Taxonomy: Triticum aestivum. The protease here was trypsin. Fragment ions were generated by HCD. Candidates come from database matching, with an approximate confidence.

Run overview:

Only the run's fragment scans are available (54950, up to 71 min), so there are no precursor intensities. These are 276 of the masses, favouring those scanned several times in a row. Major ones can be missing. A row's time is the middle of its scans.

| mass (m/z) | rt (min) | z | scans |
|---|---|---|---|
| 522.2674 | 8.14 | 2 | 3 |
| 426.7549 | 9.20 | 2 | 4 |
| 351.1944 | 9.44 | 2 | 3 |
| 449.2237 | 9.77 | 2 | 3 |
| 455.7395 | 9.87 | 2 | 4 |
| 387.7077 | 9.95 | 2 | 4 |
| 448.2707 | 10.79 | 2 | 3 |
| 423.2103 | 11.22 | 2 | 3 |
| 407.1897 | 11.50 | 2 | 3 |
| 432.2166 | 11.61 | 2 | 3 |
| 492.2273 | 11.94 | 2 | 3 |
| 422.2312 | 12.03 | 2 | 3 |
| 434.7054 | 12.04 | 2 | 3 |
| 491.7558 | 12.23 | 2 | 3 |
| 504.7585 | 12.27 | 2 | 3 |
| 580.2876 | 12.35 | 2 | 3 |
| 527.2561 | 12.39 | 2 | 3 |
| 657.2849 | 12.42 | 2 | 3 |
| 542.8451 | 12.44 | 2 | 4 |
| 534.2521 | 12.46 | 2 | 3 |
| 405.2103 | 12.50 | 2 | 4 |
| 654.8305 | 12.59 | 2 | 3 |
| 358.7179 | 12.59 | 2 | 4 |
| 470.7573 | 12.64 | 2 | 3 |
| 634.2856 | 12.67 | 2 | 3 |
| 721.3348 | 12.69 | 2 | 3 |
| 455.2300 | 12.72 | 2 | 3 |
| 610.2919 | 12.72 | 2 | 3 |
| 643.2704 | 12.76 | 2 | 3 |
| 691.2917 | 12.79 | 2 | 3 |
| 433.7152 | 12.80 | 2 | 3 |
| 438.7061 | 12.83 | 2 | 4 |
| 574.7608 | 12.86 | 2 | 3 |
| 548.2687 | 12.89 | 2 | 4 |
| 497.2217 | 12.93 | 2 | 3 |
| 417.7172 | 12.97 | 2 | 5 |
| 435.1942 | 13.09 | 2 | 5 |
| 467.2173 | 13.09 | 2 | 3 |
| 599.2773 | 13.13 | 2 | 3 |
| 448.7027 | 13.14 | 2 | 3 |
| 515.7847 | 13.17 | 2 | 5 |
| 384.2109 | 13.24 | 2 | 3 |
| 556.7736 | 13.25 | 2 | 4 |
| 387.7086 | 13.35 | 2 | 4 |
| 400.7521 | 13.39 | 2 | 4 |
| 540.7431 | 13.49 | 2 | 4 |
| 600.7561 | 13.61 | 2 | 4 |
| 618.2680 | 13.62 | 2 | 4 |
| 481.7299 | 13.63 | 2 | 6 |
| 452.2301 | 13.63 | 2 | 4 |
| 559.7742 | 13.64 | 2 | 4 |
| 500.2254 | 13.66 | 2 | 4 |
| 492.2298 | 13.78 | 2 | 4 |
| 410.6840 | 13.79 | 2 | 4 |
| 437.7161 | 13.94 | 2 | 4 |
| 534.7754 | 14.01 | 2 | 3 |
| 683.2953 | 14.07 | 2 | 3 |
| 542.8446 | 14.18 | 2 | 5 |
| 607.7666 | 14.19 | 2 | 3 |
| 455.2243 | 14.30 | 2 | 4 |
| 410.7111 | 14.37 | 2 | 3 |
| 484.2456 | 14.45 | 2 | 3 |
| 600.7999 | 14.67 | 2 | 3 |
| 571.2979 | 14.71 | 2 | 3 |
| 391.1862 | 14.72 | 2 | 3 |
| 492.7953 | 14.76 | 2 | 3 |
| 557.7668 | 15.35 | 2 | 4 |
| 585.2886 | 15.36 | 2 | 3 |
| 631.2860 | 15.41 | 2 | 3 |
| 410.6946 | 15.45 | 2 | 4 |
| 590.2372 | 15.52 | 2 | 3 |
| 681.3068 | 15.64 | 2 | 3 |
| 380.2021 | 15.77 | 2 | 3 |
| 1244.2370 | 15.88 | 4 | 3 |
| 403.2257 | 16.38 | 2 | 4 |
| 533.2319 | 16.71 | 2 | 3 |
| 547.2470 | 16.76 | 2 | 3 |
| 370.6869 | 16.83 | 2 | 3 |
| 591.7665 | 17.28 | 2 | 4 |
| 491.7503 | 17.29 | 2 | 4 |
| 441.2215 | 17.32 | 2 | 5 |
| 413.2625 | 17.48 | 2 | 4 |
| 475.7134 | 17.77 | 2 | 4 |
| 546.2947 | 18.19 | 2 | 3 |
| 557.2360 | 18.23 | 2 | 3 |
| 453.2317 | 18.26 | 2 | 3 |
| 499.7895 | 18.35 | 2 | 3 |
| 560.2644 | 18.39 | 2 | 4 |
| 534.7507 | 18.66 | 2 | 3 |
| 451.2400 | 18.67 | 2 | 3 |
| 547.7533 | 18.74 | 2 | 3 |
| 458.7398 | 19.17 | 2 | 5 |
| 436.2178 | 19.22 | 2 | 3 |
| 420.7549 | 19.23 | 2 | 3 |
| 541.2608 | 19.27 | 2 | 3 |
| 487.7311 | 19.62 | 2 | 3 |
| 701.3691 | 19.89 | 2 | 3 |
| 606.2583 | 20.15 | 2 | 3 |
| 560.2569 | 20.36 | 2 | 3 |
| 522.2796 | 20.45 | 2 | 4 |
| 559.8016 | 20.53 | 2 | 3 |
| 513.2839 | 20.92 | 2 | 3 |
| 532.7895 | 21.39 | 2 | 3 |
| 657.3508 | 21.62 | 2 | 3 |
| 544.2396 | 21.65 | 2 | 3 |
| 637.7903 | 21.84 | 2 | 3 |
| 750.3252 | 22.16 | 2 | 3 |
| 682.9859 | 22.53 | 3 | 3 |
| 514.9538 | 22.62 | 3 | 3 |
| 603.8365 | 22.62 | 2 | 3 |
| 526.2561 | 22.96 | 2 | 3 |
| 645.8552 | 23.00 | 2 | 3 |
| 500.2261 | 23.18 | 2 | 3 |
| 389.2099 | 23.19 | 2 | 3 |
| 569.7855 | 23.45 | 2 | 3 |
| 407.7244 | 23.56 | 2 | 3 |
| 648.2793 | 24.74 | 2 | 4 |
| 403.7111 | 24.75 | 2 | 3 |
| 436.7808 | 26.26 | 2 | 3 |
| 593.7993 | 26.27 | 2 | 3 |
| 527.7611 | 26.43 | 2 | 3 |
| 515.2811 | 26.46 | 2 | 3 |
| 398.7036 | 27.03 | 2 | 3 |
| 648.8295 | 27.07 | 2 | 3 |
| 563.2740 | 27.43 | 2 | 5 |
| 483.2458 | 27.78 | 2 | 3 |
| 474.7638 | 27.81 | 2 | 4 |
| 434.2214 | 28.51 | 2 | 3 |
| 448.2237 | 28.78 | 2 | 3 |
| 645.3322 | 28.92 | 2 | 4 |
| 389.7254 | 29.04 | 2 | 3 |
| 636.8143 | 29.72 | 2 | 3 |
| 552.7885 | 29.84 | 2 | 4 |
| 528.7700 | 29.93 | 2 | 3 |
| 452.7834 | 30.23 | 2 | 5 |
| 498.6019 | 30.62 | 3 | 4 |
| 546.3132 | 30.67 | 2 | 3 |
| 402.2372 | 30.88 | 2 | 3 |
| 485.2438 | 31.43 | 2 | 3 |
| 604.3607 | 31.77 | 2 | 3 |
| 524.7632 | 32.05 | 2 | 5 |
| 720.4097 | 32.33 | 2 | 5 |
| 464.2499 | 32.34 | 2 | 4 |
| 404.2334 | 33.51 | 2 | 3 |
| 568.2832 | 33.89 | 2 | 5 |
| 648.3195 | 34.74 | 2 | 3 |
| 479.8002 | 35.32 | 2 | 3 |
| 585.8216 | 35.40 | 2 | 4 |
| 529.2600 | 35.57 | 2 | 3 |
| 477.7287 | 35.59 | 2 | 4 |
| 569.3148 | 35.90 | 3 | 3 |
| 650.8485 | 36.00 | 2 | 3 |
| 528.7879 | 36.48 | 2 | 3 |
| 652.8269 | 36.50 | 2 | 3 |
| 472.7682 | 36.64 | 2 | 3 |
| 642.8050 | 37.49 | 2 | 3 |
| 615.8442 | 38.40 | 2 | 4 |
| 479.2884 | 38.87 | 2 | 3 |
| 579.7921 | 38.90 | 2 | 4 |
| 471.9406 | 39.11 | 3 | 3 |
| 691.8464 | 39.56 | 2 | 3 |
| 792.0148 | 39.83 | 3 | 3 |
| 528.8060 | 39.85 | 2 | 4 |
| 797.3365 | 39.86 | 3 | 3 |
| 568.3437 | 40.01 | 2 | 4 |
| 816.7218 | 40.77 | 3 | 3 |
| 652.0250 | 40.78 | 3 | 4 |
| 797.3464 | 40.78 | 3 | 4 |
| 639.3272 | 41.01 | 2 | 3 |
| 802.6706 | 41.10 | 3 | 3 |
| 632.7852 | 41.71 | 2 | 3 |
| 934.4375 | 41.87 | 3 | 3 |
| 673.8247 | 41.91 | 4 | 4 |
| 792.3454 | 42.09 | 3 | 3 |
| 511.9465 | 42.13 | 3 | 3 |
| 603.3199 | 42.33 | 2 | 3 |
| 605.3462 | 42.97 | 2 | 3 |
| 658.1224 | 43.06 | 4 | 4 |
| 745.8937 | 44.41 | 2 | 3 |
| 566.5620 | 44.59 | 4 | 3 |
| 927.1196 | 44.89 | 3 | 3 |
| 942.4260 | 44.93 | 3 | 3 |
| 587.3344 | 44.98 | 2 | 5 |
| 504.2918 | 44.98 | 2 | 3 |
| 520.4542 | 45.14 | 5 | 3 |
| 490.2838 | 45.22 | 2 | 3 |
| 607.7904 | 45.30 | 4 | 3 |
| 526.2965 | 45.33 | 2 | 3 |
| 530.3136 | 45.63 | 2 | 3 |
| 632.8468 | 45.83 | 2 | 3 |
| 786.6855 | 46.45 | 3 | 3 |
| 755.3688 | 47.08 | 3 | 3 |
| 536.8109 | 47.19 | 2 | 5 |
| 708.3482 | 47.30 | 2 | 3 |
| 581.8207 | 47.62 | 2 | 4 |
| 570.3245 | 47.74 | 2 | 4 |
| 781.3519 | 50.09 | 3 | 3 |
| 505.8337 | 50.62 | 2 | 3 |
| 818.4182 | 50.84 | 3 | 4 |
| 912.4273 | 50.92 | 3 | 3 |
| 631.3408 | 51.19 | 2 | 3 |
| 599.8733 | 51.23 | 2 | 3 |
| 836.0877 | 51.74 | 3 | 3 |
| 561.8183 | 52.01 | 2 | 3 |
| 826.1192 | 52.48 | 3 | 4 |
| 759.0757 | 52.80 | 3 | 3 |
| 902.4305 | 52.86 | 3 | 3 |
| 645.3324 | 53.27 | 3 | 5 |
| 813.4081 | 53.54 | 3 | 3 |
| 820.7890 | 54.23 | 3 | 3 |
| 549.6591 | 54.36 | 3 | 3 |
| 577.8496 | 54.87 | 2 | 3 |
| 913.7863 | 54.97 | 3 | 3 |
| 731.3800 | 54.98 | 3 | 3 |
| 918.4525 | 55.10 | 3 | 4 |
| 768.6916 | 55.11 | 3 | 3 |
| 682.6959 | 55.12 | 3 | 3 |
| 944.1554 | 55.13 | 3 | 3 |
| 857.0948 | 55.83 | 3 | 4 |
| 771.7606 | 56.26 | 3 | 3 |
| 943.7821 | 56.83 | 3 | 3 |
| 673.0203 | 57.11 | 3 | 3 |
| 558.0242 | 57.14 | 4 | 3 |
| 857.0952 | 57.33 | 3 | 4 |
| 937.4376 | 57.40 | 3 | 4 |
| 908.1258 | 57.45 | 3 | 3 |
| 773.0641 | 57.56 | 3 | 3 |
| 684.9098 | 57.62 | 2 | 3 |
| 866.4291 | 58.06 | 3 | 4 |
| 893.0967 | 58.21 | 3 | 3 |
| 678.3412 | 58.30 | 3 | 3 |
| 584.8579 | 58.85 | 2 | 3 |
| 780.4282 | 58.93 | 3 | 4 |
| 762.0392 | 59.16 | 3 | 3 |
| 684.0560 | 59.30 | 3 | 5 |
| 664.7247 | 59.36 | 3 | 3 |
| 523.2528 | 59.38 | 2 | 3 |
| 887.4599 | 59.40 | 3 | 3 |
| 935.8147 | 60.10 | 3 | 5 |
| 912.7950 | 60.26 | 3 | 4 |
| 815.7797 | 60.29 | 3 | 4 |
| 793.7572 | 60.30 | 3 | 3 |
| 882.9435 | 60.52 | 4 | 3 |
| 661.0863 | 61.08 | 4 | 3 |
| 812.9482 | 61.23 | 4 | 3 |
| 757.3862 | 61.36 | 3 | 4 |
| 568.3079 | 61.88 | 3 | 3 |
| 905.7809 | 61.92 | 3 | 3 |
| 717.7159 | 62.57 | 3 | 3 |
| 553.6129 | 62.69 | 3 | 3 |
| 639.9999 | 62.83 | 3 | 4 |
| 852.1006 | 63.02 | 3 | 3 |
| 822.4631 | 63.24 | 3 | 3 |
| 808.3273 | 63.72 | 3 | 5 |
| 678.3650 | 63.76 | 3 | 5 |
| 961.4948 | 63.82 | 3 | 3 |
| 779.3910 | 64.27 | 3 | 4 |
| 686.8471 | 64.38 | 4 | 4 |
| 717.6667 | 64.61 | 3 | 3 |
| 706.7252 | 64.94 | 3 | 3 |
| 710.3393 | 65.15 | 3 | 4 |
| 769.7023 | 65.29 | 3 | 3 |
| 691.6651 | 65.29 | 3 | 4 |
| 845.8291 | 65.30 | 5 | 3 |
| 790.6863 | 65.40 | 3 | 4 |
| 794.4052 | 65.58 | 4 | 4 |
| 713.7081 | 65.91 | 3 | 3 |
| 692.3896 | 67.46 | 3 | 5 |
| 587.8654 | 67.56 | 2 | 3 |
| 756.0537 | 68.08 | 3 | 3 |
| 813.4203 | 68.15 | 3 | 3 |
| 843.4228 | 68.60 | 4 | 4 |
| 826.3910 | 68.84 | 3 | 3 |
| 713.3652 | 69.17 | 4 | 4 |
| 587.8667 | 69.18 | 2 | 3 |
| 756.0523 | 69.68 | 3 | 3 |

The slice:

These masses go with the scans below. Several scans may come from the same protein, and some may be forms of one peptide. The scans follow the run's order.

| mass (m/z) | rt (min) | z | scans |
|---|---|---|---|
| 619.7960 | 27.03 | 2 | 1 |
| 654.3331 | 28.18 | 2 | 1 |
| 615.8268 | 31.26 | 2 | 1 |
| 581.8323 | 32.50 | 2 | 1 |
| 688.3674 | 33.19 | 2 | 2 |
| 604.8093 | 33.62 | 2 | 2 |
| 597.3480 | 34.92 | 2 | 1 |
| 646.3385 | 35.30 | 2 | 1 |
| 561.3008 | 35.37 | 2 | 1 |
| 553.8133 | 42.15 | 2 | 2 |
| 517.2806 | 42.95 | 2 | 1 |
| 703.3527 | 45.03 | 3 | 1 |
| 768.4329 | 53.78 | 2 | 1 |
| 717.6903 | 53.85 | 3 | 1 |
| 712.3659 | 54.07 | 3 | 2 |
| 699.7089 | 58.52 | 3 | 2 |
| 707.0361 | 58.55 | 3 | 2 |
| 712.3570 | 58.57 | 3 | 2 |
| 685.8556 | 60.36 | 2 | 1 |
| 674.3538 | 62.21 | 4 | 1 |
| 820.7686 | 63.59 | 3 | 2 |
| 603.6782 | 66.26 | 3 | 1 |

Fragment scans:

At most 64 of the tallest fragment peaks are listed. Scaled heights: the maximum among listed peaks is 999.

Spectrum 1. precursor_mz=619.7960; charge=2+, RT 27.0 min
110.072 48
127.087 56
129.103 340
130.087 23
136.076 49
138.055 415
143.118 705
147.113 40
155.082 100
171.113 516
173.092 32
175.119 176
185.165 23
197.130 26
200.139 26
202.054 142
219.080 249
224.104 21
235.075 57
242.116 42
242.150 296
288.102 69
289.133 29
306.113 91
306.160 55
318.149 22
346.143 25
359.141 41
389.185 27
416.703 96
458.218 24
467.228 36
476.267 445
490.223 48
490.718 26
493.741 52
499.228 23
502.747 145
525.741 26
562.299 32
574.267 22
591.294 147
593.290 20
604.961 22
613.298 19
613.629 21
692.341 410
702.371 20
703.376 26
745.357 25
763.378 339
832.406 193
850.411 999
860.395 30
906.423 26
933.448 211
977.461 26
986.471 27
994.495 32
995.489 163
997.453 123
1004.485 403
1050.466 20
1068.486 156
Suggested sequence: AVAM[Oxidation]SATDGLMR (firm)
Source protein: ATP synthase subunit beta, chloroplastic (atpB, P20858)
Explained peaks:
143.118	a2
155.082	internal AT-18
171.113	b2
173.092	internal AT
175.119	y1
219.080	internal AM[Oxidation]
235.075	internal M[Oxidation]S
242.150	b3
288.102	internal AM[Oxidation]S-18
289.133	y2-17
306.113	internal AM[Oxidation]S
306.160	y2
318.149	internal VAM[Oxidation]
389.185	b4
416.703	y8-18(2+)
467.228	y9-64(2+)
476.267	y4
490.223	y9-18(2+)
490.718	y9-17(2+)
499.228	y9(2+)
525.741	y10-18(2+)
574.267	y5-17
591.294	y5
692.341	y6
763.378	y7
832.406	y8-18
850.411	y8
933.448	y9-64
997.453	y9
1004.485	y10-64
1050.466	y10-18
1068.486	y10

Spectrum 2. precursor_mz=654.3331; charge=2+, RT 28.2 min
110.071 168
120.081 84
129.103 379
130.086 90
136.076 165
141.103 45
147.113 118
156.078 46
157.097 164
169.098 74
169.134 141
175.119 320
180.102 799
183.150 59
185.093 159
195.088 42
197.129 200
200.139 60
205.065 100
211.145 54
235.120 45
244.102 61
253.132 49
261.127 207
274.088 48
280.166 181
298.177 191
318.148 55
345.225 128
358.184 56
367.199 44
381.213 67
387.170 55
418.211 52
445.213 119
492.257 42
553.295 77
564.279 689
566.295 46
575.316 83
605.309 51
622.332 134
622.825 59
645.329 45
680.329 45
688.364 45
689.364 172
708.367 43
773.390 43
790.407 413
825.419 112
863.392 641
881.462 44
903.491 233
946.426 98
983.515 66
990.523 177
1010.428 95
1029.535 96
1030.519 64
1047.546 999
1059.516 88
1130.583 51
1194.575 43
Suggested sequence: LM[Oxidation]GSLTNTEGLR (firm)
Source protein: 6,7-dimethyl-8-ribityllumazine synthase (CAMPLR22A2D_LOCUS3529, A0A9R1F3B6)
Explained peaks:
175.119	y1
197.129	b2-64
261.127	b2
318.148	b3
345.225	y3
387.170	b4-18
575.316	y5
622.332	precursor-64(2+)
645.329	precursor-18(2+)
689.364	y6
790.407	y7
903.491	y8
946.426	b9-17
990.523	y9
1029.535	y10-18
1030.519	y10-17
1047.546	y10
1130.583	y11-64
1194.575	y11
Probably co-isolated: SPLM[Oxidation]PSDPYER, charge 2, m/z 654.30; its peaks: b2 185.093, b3 298.177, b4 445.213, y4 564.279, y7 863.392, y8 1010.428

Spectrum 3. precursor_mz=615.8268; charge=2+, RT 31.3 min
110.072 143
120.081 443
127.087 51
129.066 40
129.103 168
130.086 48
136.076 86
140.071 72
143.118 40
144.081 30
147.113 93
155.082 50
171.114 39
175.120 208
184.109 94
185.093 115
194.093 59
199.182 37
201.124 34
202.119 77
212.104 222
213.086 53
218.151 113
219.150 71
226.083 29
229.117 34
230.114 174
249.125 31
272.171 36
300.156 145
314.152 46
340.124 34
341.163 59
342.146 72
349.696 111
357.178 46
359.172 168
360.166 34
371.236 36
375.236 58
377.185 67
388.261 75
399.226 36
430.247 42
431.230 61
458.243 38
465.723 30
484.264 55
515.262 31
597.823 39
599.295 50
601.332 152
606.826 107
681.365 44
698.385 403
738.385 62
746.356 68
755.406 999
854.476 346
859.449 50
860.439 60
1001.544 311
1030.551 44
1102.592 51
Suggested sequence: QTFVGPPETVR (firm)
Source protein: Eukaryotic translation initiation factor 3 subunit C (CFC21_077745, A0A9R1HVC1)
Explained peaks:
120.081	immonium F
127.087	internal GP-28
155.082	internal GP
175.120	y1
201.124	internal TV
202.119	a2
212.104	b2-18
213.086	b2-17
230.114	b2
249.125	internal TF
349.696	y6(2+)
359.172	b3-18
375.236	y3
377.185	b3
458.243	b4-18
515.262	b5-18
601.332	y5
606.826	precursor-18(2+)
681.365	y6-17
698.385	y6
738.385	y7-17
755.406	y7
854.476	y8
1001.544	y9
1102.592	y10
Probably co-isolated: ENNVNNQGLLFDTHAR, charge 3, m/z 614.63; its peaks: y4 484.264, y5 599.295, y6 746.356, y7 859.449

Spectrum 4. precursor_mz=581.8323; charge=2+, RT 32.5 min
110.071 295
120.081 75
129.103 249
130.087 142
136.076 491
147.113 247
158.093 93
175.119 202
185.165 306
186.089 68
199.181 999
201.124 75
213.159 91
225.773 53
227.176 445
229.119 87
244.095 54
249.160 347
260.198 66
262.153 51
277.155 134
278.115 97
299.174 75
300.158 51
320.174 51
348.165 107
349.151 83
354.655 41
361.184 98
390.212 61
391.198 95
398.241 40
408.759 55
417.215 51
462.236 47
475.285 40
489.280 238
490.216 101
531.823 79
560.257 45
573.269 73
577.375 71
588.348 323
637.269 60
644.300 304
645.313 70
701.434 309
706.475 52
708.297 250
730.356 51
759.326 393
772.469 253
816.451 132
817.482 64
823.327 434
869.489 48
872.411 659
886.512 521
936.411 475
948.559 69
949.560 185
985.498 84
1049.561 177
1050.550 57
Suggested sequence: IYNALVVQSR (firm)
Source protein: ATP synthase subunit beta, chloroplastic (atpB, P20858)
Explained peaks:
136.076	immonium Y
158.093	y1-17
175.119	y1
249.160	a2
262.153	y2
277.155	b2
299.174	internal NAL
349.151	internal YNA
390.212	y3
391.198	b3
398.241	internal NALV
462.236	b4
489.280	y4
588.348	y5
701.434	y6
772.469	y7
869.489	y8-17
886.512	y8

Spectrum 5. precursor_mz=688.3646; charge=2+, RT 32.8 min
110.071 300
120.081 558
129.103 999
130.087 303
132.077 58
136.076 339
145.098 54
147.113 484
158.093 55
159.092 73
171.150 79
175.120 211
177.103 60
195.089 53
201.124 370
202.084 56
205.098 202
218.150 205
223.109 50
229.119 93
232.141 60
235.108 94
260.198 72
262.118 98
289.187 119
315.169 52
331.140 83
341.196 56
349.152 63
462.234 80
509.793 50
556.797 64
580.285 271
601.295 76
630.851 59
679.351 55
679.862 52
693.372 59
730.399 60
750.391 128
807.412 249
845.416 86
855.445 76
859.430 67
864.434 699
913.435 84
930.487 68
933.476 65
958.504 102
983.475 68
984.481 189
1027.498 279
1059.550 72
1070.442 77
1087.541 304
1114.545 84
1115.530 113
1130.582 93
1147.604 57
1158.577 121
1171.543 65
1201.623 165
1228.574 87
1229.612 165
Suggested sequence: DIESRPFLEAAK (firm)
Source protein: Uncharacterized protein (LOC123132472, A0A3B6NNS1)
Explained peaks:
120.081	immonium F
129.103	y1-18
130.087	y1-17
147.113	y1
201.124	a2
218.150	y2
229.119	b2
289.187	y3
341.196	internal SRP
509.793	y9(2+)
601.295	b5
630.851	y11(2+)
679.351	precursor-18(2+)
679.862	precursor-17(2+)
845.416	b7
958.504	b8
1059.550	a9
1087.541	b9
1130.582	y10-17
1147.604	y10
1158.577	b10
1201.623	a11
1229.612	b11
Probably co-isolated: FGGSYGGGLGGAYGR, charge 2, m/z 688.32; its peaks: y1 175.120, b2 205.098, y2 232.141, b3 262.118, b4 349.152, y6 580.285, y7 693.372, y8 750.391, y9 807.412, y10 864.434, y11 1027.498, y13 1171.543, y14 1228.574

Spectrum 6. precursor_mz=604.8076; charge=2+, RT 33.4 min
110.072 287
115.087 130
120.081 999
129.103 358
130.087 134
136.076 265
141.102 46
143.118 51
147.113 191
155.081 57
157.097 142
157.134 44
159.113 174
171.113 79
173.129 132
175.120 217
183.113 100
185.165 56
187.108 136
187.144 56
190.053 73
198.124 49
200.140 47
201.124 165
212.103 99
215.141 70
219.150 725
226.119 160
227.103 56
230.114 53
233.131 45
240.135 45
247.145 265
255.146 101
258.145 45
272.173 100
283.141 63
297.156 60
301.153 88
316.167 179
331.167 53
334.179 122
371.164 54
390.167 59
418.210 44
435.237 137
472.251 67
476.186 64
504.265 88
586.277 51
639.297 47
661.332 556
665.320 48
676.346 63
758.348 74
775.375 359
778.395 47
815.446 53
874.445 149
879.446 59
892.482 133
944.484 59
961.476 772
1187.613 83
Suggested sequence: LSETLEM[Oxidation]LEK (good)
Source protein: Charged multivesicular body protein 4b (A0A3B6TV50)
Explained peaks:
129.103	y1-18
130.087	y1-17
147.113	y1
173.129	a2
183.113	b2-18
201.124	b2
258.145	y2-18
665.320	y5
879.446	y7

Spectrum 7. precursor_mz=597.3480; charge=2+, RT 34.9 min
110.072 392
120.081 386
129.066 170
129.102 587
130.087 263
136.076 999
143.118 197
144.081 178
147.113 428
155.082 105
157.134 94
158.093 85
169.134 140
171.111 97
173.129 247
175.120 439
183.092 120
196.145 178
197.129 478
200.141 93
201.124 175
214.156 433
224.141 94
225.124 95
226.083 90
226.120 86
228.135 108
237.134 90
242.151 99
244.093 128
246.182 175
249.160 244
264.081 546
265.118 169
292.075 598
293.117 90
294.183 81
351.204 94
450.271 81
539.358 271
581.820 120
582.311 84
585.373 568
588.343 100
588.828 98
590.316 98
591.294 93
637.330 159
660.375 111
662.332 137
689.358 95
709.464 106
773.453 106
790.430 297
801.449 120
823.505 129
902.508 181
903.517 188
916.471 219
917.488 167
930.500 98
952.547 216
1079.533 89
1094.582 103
Suggested sequence: QIENLGPPVVK (firm)
Source protein: DUF1350 domain-containing protein (LOC123053216, A0A3B6DDY6)
Explained peaks:
129.102	y1-18
130.087	y1-17
147.113	y1
214.156	a2
224.141	b2-18
225.124	b2-17
242.151	b2
246.182	y2
294.183	internal PPV
351.204	internal GPPV
539.358	y5
588.343	precursor-18(2+)
637.330	b6-18
709.464	y7
823.505	y8
930.500	b9-18
952.547	y9

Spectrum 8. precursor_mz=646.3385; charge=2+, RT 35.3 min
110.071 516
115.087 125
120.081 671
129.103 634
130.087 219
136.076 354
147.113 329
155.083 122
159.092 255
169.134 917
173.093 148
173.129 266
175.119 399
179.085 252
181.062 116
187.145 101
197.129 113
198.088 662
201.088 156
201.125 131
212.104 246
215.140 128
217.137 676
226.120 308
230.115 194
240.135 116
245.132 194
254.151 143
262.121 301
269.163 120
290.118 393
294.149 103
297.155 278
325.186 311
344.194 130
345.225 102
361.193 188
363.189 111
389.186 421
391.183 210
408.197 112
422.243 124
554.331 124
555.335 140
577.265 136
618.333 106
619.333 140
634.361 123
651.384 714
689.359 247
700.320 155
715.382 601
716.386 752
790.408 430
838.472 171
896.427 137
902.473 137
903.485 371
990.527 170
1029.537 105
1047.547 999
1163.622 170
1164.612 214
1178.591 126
Relative to scan 2, the neutral mass is about 15.99 Da lighter. The peaks in common include that scan's y1, y3, y6, y7, y8, y9 and y10. Shifted by that mass: scan 2's b2 to 245.132, y11 to 1178.591.
Suggested sequence: LMGSLTNTEGLR (firm)
Source protein: 6,7-dimethyl-8-ribityllumazine synthase (CAMPLR22A2D_LOCUS3529, A0A9R1F3B6)
Explained peaks:
175.119	y1
217.137	a2
245.132	b2
345.225	y3
361.193	a4
389.186	b4
689.359	y6
790.408	y7
903.485	y8
990.527	y9
1029.537	y10-18
1047.547	y10
1178.591	y11

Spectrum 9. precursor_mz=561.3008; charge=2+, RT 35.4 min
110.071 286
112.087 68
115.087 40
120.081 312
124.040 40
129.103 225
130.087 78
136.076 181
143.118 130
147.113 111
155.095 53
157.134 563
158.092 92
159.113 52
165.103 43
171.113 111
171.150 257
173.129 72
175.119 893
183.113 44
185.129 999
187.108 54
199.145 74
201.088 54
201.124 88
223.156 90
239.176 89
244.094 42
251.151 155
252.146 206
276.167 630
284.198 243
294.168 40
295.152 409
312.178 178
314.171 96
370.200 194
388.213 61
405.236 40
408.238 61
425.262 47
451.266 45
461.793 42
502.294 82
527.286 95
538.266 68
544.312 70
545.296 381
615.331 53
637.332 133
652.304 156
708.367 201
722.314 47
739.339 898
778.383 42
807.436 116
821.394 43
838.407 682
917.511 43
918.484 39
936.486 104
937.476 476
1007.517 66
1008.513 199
Suggested sequence: LAVVSNFDTR (firm)
Source protein: Haloacid dehalogenase-like hydrolase domain-containing protein 3 (CFC21_055265, A0A9R1K9V7)
Explained peaks:
112.087	immonium R-17
120.081	immonium F
143.118	internal AV-28
157.134	a2
158.092	y1-17
159.113	internal VS-28
171.113	internal AV
171.150	internal VV-28
175.119	y1
185.129	b2
187.108	internal VS
199.145	internal VV
276.167	y2
284.198	b3
538.266	y4
652.304	y5
722.314	y6-17
739.339	y6
838.407	y7
937.476	y8
1008.513	y9

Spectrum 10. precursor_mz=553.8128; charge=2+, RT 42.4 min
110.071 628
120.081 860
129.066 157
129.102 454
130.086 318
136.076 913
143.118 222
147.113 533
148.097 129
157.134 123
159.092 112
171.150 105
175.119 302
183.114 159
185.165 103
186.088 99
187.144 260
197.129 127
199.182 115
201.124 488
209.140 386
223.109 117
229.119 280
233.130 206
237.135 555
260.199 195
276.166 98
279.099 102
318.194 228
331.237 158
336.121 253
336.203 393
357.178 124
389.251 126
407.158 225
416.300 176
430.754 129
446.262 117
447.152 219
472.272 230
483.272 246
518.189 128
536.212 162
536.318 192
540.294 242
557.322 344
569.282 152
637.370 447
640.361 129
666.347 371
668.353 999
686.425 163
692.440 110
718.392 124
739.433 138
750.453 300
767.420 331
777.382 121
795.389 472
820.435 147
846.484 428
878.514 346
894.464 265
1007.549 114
Suggested sequence: VEQLTFLTR (firm)
Source protein: Eukaryotic translation initiation factor 3 subunit C (CFC21_077745, A0A9R1HVC1)
Explained peaks:
120.081	immonium F
175.119	y1
201.124	a2
229.119	b2
276.166	y2
357.178	b3
389.251	y3
430.754	y7-18(2+)
536.318	y4
637.370	y5
750.453	y6
878.514	y7
1007.549	y8

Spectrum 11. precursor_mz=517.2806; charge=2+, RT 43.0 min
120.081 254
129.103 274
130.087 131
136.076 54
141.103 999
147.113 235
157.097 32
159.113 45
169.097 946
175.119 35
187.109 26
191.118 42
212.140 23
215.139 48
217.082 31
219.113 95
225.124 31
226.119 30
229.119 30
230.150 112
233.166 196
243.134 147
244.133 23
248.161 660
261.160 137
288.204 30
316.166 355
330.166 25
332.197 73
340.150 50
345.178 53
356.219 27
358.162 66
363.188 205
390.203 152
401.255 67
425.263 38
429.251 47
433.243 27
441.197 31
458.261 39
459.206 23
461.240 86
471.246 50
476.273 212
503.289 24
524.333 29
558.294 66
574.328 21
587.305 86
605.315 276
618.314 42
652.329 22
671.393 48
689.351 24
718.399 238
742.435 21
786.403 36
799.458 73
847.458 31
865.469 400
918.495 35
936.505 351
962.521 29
Suggested sequence: PAFIELDTK (firm)
Source protein: ATP synthase subunit beta, chloroplastic (atpB, P20858)
Explained peaks:
120.081	immonium F
129.103	y1-18
130.087	y1-17
141.103	a2
147.113	y1
169.097	b2
191.118	internal AF-28
215.139	internal IE-28
217.082	internal DT
219.113	internal AF
225.124	internal IE-18
229.119	internal LD
230.150	y2-18
233.166	internal FI-28
243.134	internal IE
248.161	y2
261.160	internal FI
316.166	b3
330.166	internal LDT
332.197	internal AFI
340.150	internal ELD-18
345.178	y3-18
356.219	internal IEL
358.162	internal ELD
363.188	y3
390.203	internal FIE
401.255	a4
429.251	b4
433.243	y7(2+)
458.261	y4-18
459.206	internal ELDT
461.240	internal AFIE
471.246	internal IELD
476.273	y4
503.289	internal FIEL
558.294	b5
587.305	y5-18
605.315	y5
718.399	y6
786.403	b7
847.458	y7-18
865.469	y7
918.495	y8-18
936.505	y8

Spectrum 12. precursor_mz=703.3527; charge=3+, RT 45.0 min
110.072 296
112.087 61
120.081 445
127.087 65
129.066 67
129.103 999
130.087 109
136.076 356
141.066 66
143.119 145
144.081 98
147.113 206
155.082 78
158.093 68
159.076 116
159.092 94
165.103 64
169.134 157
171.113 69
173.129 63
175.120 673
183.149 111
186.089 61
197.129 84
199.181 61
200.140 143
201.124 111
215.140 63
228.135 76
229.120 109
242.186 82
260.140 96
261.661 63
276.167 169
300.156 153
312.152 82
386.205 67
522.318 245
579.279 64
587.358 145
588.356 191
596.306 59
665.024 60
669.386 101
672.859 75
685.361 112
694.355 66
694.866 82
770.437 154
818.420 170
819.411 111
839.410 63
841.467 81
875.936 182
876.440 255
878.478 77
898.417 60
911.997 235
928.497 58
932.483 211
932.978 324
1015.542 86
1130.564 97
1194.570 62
Suggested sequence: GEPVDNLGPVDSSATFPIHR (good)
Source protein: ATP synthase subunit beta, chloroplastic (atpB, P20858)
Explained peaks:
110.072	immonium H
112.087	immonium R-17
120.081	immonium F
158.093	y1-17
159.076	a2
175.120	y1
261.661	y4(2+)
522.318	y4
596.306	internal PVDNLG
669.386	y5
770.437	y6
841.467	y7
928.497	y8
1015.542	y9
1130.564	y10

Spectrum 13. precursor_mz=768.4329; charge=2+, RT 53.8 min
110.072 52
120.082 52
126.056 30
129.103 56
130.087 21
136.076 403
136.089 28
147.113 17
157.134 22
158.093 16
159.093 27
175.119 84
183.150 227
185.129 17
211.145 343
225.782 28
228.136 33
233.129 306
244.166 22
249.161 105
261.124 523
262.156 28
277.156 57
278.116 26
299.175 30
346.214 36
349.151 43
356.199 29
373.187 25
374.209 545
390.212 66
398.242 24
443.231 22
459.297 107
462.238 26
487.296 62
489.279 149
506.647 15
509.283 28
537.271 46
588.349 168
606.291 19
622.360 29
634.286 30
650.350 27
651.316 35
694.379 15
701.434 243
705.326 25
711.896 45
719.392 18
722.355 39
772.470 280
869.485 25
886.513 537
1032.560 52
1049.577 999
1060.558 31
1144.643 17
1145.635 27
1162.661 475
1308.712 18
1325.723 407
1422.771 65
Compared with scan 4, the neutral mass is about 373.20 Da heavier. The peaks in common include that scan's y1, y3, y4, y5, y6, y7 and y8.
Suggested sequence: LPYIYNALVVQSR (firm)
Source protein: ATP synthase subunit beta, chloroplastic (atpB, P20858)
Explained peaks:
136.076	immonium Y
157.134	internal AL-28
158.093	y1-17
175.119	y1
183.150	a2
185.129	internal AL
211.145	b2
228.136	internal VQ
233.129	internal PY-28
249.161	internal YI-28
261.124	internal PY
277.156	internal YI
278.116	internal YN
299.175	internal NAL
346.214	a3
349.151	internal YNA
356.199	b3-18
373.187	y3-17
374.209	b3
390.212	y3
398.242	internal NALV
459.297	a4
462.238	internal IYNA
487.296	b4
489.279	y4
537.271	internal PYIY
588.349	y5
651.316	internal PYIYN
701.434	y6
711.896	y12(2+)
722.355	internal PYIYNA
772.470	y7
869.485	y8-17
886.513	y8
1032.560	y9-17
1049.577	y9
1144.643	y10-18
1145.635	y10-17
1162.661	y10
1325.723	y11
1422.771	y12

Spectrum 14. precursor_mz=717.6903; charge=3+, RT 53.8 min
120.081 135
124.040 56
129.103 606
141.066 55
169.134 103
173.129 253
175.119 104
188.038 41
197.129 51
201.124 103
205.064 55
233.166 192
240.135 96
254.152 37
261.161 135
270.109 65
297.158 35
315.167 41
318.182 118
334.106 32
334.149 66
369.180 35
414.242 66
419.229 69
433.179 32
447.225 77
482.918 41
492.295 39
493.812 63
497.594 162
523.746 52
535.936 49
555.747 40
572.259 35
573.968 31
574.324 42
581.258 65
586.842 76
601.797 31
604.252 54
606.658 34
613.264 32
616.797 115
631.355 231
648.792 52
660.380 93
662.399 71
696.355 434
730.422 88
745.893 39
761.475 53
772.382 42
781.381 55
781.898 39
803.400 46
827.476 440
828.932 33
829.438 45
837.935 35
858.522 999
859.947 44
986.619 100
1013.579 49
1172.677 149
Suggested sequence: GM[Oxidation]EVIDTGAPLSVPVGGATLGR and a potassium ion in place of a proton (+37.956 Da), position not fixed by the fragments (speculative); or GM[Oxidation]EVIDTGAPISVPVGGATLGR, carrying a potassium ion in place of a proton (+37.956 Da) at an undetermined site (speculative)
The I/L forms fit the peaks equally well.
Source protein: ATP synthase subunit beta, chloroplastic (atpB, P20858), if the peptide is right
Explained peaks (first sequence):
141.066	b2-64
175.119	y1
205.064	b2
270.109	b3-64
334.106	b3
369.180	b4-64
414.242	y9(2+)
433.179	b4
574.324	y6
606.658	y19(3+)
631.355	y7
696.355	precursor-64(3+)
730.422	y8
803.400	y17(2+)
827.476	y9
859.947	y18(2+)
1013.579	y11

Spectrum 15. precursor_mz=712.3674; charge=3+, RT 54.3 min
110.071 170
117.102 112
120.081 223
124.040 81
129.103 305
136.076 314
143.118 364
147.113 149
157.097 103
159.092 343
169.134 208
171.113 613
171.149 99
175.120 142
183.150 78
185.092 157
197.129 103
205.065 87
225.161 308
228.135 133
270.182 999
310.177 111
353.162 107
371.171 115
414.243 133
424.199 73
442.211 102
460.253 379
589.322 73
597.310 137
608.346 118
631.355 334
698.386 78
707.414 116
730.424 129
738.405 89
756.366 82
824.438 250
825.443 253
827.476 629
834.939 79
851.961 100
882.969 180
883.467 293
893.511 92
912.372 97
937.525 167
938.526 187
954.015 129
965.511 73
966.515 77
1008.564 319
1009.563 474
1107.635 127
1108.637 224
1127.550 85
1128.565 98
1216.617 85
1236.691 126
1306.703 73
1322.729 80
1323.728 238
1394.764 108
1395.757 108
Suggested sequence: GM[Oxidation]EVIDTGAPLSVPVGGATLGR plus a sodium ion in place of a proton (+21.982 Da), site not determined (speculative); or GM[Oxidation]EVIDTGAPISVPVGGATLGR plus a sodium ion in place of a proton (+21.982 Da), site not determined (speculative)
The I/L forms fit the peaks equally well.
Source protein: ATP synthase subunit beta, chloroplastic (atpB, P20858), if the peptide is right
Explained peaks (first sequence):
175.120	y1
205.065	b2
414.243	y9(2+)
631.355	y7
730.424	y8
827.476	y9
851.961	y18(2+)
912.372	b9

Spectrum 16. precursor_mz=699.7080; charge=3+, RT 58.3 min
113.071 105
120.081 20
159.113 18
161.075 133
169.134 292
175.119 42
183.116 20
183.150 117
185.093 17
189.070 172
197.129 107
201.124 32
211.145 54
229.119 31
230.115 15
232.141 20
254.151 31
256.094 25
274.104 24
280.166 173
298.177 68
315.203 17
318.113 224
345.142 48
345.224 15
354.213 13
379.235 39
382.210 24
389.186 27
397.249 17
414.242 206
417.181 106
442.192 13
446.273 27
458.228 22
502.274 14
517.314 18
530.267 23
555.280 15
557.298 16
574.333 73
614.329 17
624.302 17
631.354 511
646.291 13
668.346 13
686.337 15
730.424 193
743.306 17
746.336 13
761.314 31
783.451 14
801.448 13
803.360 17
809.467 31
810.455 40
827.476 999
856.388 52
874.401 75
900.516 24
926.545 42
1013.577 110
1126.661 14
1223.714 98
Suggested sequence: GMEVIDTGAPLSVPVGGATLGR (tentative); or GMEVIDTGAPISVPVGGATLGR (tentative)
The I/L forms fit the peaks equally well.
Source protein: ATP synthase subunit beta, chloroplastic (atpB, P20858)
Explained peaks (first sequence):
161.075	a2
169.134	internal VP-28
175.119	y1
183.150	internal PL-28
189.070	b2
197.129	internal VP
201.124	internal LS
211.145	internal PL
229.119	internal EV
230.115	internal TGA
232.141	y2
254.151	internal PVG
256.094	internal DTG-18
274.104	internal DTG
280.166	internal PLS-18
298.177	internal PLS
318.113	b3
345.142	internal DTGA
345.224	y3
382.210	internal PVGGA
389.186	a4
397.249	internal PLSV
414.242	y9(2+)
417.181	b4
446.273	y4
502.274	a5
517.314	y5
530.267	b5
574.333	y6
614.329	y7-17
631.354	y7
730.424	y8
746.336	b7
803.360	b8
809.467	y9-18
810.455	y9-17
827.476	y9
856.388	b9-18
874.401	b9
926.545	y10
1013.577	y11
1126.661	y12
1223.714	y13

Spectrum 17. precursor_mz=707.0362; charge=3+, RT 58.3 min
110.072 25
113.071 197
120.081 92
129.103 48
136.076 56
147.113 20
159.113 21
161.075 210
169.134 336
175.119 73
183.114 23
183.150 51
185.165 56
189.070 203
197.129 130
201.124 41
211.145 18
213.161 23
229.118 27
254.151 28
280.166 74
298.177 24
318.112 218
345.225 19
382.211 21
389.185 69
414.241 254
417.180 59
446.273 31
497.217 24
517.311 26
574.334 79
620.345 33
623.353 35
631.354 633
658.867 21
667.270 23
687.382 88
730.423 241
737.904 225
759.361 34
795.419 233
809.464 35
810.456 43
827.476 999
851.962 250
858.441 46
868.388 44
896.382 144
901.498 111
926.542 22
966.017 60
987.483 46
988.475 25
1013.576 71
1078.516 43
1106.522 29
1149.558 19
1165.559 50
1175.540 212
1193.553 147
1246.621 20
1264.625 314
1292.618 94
Suggested sequence: none found

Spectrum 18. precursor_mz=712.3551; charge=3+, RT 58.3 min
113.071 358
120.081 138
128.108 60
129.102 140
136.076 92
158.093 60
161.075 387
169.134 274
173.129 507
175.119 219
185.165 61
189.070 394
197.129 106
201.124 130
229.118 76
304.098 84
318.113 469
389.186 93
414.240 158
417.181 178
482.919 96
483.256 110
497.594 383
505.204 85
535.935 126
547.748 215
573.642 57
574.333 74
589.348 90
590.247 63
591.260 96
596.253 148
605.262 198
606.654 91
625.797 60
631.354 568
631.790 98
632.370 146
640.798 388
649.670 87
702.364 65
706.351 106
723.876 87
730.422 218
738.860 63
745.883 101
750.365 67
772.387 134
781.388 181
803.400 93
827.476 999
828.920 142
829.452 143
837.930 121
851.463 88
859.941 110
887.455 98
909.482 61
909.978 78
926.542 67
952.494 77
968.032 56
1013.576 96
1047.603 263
Suggested sequence: GMEVIDTGAPLSVPVGGATLGR with a potassium ion in place of a proton (+37.956 Da) (unlocalised) (tentative); or GMEVIDTGAPISVPVGGATLGR and a potassium ion in place of a proton (+37.956 Da), position not fixed by the fragments (tentative)
The I/L forms fit the peaks equally well.
Source protein: ATP synthase subunit beta, chloroplastic (atpB, P20858)
Explained peaks (first sequence):
158.093	y1-17
161.075	a2
175.119	y1
189.070	b2
318.113	b3
389.186	a4
414.240	y9(2+)
417.181	b4
483.256	internal PVGGAT
574.333	y6
606.654	y19(3+)
631.354	y7
649.670	y20(3+)
706.351	precursor-18(3+)
730.422	y8
803.400	y17(2+)
827.476	y9
859.941	y18(2+)
909.482	y19(2+)
909.978	y19(2+) M+1
926.542	y10
1013.576	y11

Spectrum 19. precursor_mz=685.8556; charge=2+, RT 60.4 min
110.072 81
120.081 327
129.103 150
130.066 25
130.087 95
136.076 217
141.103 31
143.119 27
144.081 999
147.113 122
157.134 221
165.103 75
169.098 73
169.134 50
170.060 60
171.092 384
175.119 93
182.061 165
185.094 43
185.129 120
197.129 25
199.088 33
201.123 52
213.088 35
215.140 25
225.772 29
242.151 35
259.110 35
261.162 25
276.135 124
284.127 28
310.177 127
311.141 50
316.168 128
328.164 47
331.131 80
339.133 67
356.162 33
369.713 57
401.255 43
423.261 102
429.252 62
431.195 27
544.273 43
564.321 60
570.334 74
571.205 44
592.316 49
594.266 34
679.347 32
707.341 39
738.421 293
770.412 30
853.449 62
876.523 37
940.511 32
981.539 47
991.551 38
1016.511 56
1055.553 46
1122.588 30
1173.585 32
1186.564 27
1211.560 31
Suggested sequence: ALMDGLM[Oxidation]SLIYK (firm)
Source protein: Eukaryotic translation initiation factor 3 subunit C (CFC21_077745, A0A9R1HVC1)
Explained peaks:
129.103	y1-18
130.087	y1-17
136.076	immonium Y
147.113	y1
157.134	a2
185.129	b2
310.177	y2
316.168	b3
423.261	y3
431.195	b4
770.412	y6
876.523	y8-64
940.511	y8
991.551	y9-64
1055.553	y9
1122.588	y10-64
1186.564	y10

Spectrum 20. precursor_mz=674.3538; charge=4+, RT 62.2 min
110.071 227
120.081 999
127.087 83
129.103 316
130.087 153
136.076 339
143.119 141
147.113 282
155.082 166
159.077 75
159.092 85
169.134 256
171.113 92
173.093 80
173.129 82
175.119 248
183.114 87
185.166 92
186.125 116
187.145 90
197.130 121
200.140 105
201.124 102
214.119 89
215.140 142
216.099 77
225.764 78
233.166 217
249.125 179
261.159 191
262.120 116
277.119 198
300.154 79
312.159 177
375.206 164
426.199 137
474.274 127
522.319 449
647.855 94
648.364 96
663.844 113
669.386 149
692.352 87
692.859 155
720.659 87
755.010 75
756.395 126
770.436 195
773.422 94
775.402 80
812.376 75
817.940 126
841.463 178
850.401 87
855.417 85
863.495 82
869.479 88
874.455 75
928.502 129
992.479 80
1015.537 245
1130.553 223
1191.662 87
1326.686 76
Relative to scan 12, the neutral mass is about 586.35 Da heavier. Recurring here: scan 12's y1, y4, y5, y6, y7, y8, y9 and y10.
Suggested sequence: IFNVLGEPVDNLGPVDSSATFPIHR (firm)
Source protein: ATP synthase subunit beta, chloroplastic (atpB, P20858)
Explained peaks:
110.071	immonium H
120.081	immonium F
127.087	internal GP-28
143.119	internal LG-28
155.082	internal GP
159.077	internal SA
169.134	internal PV-28
171.113	internal LG
173.093	internal AT
175.119	y1
186.125	internal NV-28
197.130	internal PV
214.119	internal NV
233.166	a2
249.125	internal TF
261.159	b2
262.120	internal FN
300.154	internal LGE
312.159	internal PVD
375.206	b3
426.199	internal PVDN
474.274	b4
522.319	y4
663.844	y12(2+)
669.386	y5
692.352	y13(2+)
756.395	b7-17
770.436	y6
773.422	b7
841.463	y7
928.502	y8
1015.537	y9
1130.553	y10
1326.686	y12

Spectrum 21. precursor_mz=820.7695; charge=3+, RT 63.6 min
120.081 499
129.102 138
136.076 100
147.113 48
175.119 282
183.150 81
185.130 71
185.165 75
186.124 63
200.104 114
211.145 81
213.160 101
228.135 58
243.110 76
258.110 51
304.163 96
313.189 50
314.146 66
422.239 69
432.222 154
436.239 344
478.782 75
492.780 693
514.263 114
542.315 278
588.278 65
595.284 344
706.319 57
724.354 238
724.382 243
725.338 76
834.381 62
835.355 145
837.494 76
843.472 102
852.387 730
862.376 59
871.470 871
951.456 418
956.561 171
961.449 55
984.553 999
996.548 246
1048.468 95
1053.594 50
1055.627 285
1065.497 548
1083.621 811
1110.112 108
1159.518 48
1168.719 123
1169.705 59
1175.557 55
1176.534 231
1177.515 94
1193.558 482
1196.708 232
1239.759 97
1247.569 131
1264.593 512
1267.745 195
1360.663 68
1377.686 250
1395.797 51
Suggested sequence: LRDEPLFLVLAQNVQEYQER (firm)
Source protein: Eukaryotic translation initiation factor 3 subunit C (CFC21_077745, A0A9R1HVC1)
Explained peaks:
120.081	immonium F
136.076	immonium Y
175.119	y1
183.150	internal PL-28
185.130	internal LA
185.165	internal LV-28
200.104	internal AQ
211.145	internal PL
213.160	internal LV
228.135	internal VQ
243.110	internal QN
258.110	internal QE
304.163	y2
313.189	internal LAQ
314.146	internal AQN
432.222	y3
436.239	b7(2+)
492.780	b8(2+)
514.263	b4
542.315	b9(2+)
588.278	y9-18(2+)
595.284	y4
706.319	y5-18
834.381	y6-18
835.355	y6-17
843.472	a7
852.387	y6
871.470	b7
951.456	y7
956.561	a8
984.553	b8
1048.468	y8-17
1055.627	a9
1065.497	y8
1083.621	b9
1168.719	a10
1175.557	y9-18
1176.534	y9-17
1193.558	y9
1196.708	b10
1247.569	y10-17
1264.593	y10
1267.745	b11
1360.663	y11-17
1377.686	y11
1395.797	b12

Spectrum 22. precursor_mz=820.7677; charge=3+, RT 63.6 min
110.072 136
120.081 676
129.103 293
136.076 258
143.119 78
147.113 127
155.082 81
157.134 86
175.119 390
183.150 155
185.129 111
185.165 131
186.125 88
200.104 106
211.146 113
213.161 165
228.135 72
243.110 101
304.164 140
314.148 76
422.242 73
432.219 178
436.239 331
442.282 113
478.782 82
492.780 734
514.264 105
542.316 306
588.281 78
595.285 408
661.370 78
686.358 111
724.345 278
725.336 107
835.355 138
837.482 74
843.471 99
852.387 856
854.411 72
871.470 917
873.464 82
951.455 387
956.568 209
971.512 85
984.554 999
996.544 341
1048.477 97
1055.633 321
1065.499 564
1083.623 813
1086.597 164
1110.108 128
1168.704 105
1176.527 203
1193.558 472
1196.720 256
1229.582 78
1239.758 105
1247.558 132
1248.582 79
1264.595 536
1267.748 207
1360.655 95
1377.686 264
Same precursor as scan 21 and at about the same time. Recurring here: scan 21's y3, y4, y6, y7, y8, y9, y10 and y11.
Suggested sequence: LRDEPLFLVLAQNVQEYQER (firm)
Source protein: Eukaryotic translation initiation factor 3 subunit C (CFC21_077745, A0A9R1HVC1)
Explained peaks:
120.081	immonium F
136.076	immonium Y
157.134	internal LA-28
175.119	y1
183.150	internal PL-28
185.129	internal LA
185.165	internal LV-28
200.104	internal AQ
211.146	internal PL
213.161	internal LV
228.135	internal VQ
243.110	internal QN
304.164	y2
314.148	internal AQN
432.219	y3
436.239	b7(2+)
492.780	b8(2+)
514.264	b4
542.316	b9(2+)
588.281	y9-18(2+)
595.285	y4
835.355	y6-17
843.471	a7
852.387	y6
871.470	b7
951.455	y7
984.554	b8
1048.477	y8-17
1055.633	a9
1065.499	y8
1083.623	b9
1176.527	y9-17
1193.558	y9
1239.758	a11
1247.558	y10-17
1264.595	y10
1267.748	b11
1360.655	y11-17
1377.686	y11

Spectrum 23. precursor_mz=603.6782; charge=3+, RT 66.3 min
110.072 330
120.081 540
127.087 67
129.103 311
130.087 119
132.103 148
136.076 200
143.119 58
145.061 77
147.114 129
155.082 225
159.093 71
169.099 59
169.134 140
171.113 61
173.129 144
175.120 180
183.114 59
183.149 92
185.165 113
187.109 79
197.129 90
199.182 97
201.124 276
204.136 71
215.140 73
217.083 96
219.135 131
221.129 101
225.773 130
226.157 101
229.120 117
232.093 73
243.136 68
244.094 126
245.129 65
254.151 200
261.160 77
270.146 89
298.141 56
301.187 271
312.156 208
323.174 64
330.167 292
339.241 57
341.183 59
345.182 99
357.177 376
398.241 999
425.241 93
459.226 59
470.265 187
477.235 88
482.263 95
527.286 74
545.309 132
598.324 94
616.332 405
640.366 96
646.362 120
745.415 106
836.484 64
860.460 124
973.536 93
Suggested sequence: IDQIIGPVLDVTFPPGK (firm)
Source protein: ATP synthase subunit beta, chloroplastic (atpB, P20858)
Explained peaks:
120.081	immonium F
127.087	internal GP-28
129.103	y1-18
130.087	y1-17
143.119	internal IG-28
147.114	y1
155.082	internal GP
169.134	internal PV-28
171.113	internal IG
187.109	y2-17
197.129	internal PV
201.124	a2
204.136	y2
229.120	b2
244.094	internal DQ
245.129	internal FP
254.151	internal GPV
301.187	y3
357.177	b3
398.241	y4
425.241	internal PVLD
470.265	b4
545.309	y5
640.366	b6
646.362	y6
745.415	y7
836.484	b8
860.460	y8
973.536	y9

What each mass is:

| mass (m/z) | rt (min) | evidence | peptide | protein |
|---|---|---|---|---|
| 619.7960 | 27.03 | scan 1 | AVAM[Oxidation]SATDGLMR | atpB |
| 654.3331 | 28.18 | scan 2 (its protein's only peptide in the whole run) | LM[Oxidation]GSLTNTEGLR | 6,7-dimethyl-8-ribityllumazine synthase (A0A9R1F3B6) (rests on one peptide) |
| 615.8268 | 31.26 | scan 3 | QTFVGPPETVR | Eukaryotic translation initiation factor 3 subunit C (A0A9R1HVC1) |
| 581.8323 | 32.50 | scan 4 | IYNALVVQSR | atpB |
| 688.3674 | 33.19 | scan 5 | DIESRPFLEAAK | Uncharacterized protein (A0A3B6NNS1) |
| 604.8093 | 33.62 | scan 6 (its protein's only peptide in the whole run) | LSETLEM[Oxidation]LEK | Charged multivesicular body protein 4b (A0A3B6TV50) (rests on one peptide) |
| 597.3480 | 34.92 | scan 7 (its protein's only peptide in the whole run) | QIENLGPPVVK | DUF1350 domain-containing protein (A0A3B6DDY6) (rests on one peptide) |
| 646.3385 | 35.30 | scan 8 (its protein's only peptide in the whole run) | LMGSLTNTEGLR | 6,7-dimethyl-8-ribityllumazine synthase (A0A9R1F3B6) (rests on one peptide) |
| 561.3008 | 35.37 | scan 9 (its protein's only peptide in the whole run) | LAVVSNFDTR | Haloacid dehalogenase-like hydrolase domain-containing protein 3 (A0A9R1K9V7) (rests on one peptide) |
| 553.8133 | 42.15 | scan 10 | VEQLTFLTR | Eukaryotic translation initiation factor 3 subunit C (A0A9R1HVC1) |
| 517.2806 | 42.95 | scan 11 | PAFIELDTK | atpB |
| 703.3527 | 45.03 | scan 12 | GEPVDNLGPVDSSATFPIHR | atpB |
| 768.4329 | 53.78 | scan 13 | LPYIYNALVVQSR | atpB |
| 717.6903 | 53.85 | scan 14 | GM[Oxidation]EVIDTGAPLSVPVGGATLGR, carrying a potassium ion in place of a proton (+37.956 Da) at an undetermined site (only a guess) | atpB, if the peptide is right |
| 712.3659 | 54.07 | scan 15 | GM[Oxidation]EVIDTGAPLSVPVGGATLGR plus a sodium ion in place of a proton (+21.982 Da), site not determined (only a guess) | atpB, if the peptide is right |
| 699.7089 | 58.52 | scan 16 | GMEVIDTGAPLSVPVGGATLGR (I or L uncertain) | atpB |
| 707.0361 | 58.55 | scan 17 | unlabelled | - |
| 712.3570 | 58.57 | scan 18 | GMEVIDTGAPLSVPVGGATLGR and a potassium ion in place of a proton (+37.956 Da), position not fixed by the fragments (I or L uncertain) | atpB |
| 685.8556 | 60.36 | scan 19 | ALMDGLM[Oxidation]SLIYK | Eukaryotic translation initiation factor 3 subunit C (A0A9R1HVC1) |
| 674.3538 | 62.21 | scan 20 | IFNVLGEPVDNLGPVDSSATFPIHR | atpB |
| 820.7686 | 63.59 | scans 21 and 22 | LRDEPLFLVLAQNVQEYQER | Eukaryotic translation initiation factor 3 subunit C (A0A9R1HVC1) |
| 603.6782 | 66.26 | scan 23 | IDQIIGPVLDVTFPPGK | atpB |

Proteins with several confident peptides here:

- Scans 1, 4, 11, 12, 13, 16, 18, 20 and 23: 8 peptides of ATP synthase subunit beta, chloroplastic (atpB, P20858). These scans cover residues 23-52, 76-134 and 137-145 of its 498 residues. Scans 14 and 15 may belong here too.
- Scans 3, 10, 19, 21 and 22: 4 peptides of Eukaryotic translation initiation factor 3 subunit C (CFC21_077745, A0A9R1HVC1). These scans cover residues 277-285, 398-417, 499-510 and 675-685 of its 928 residues.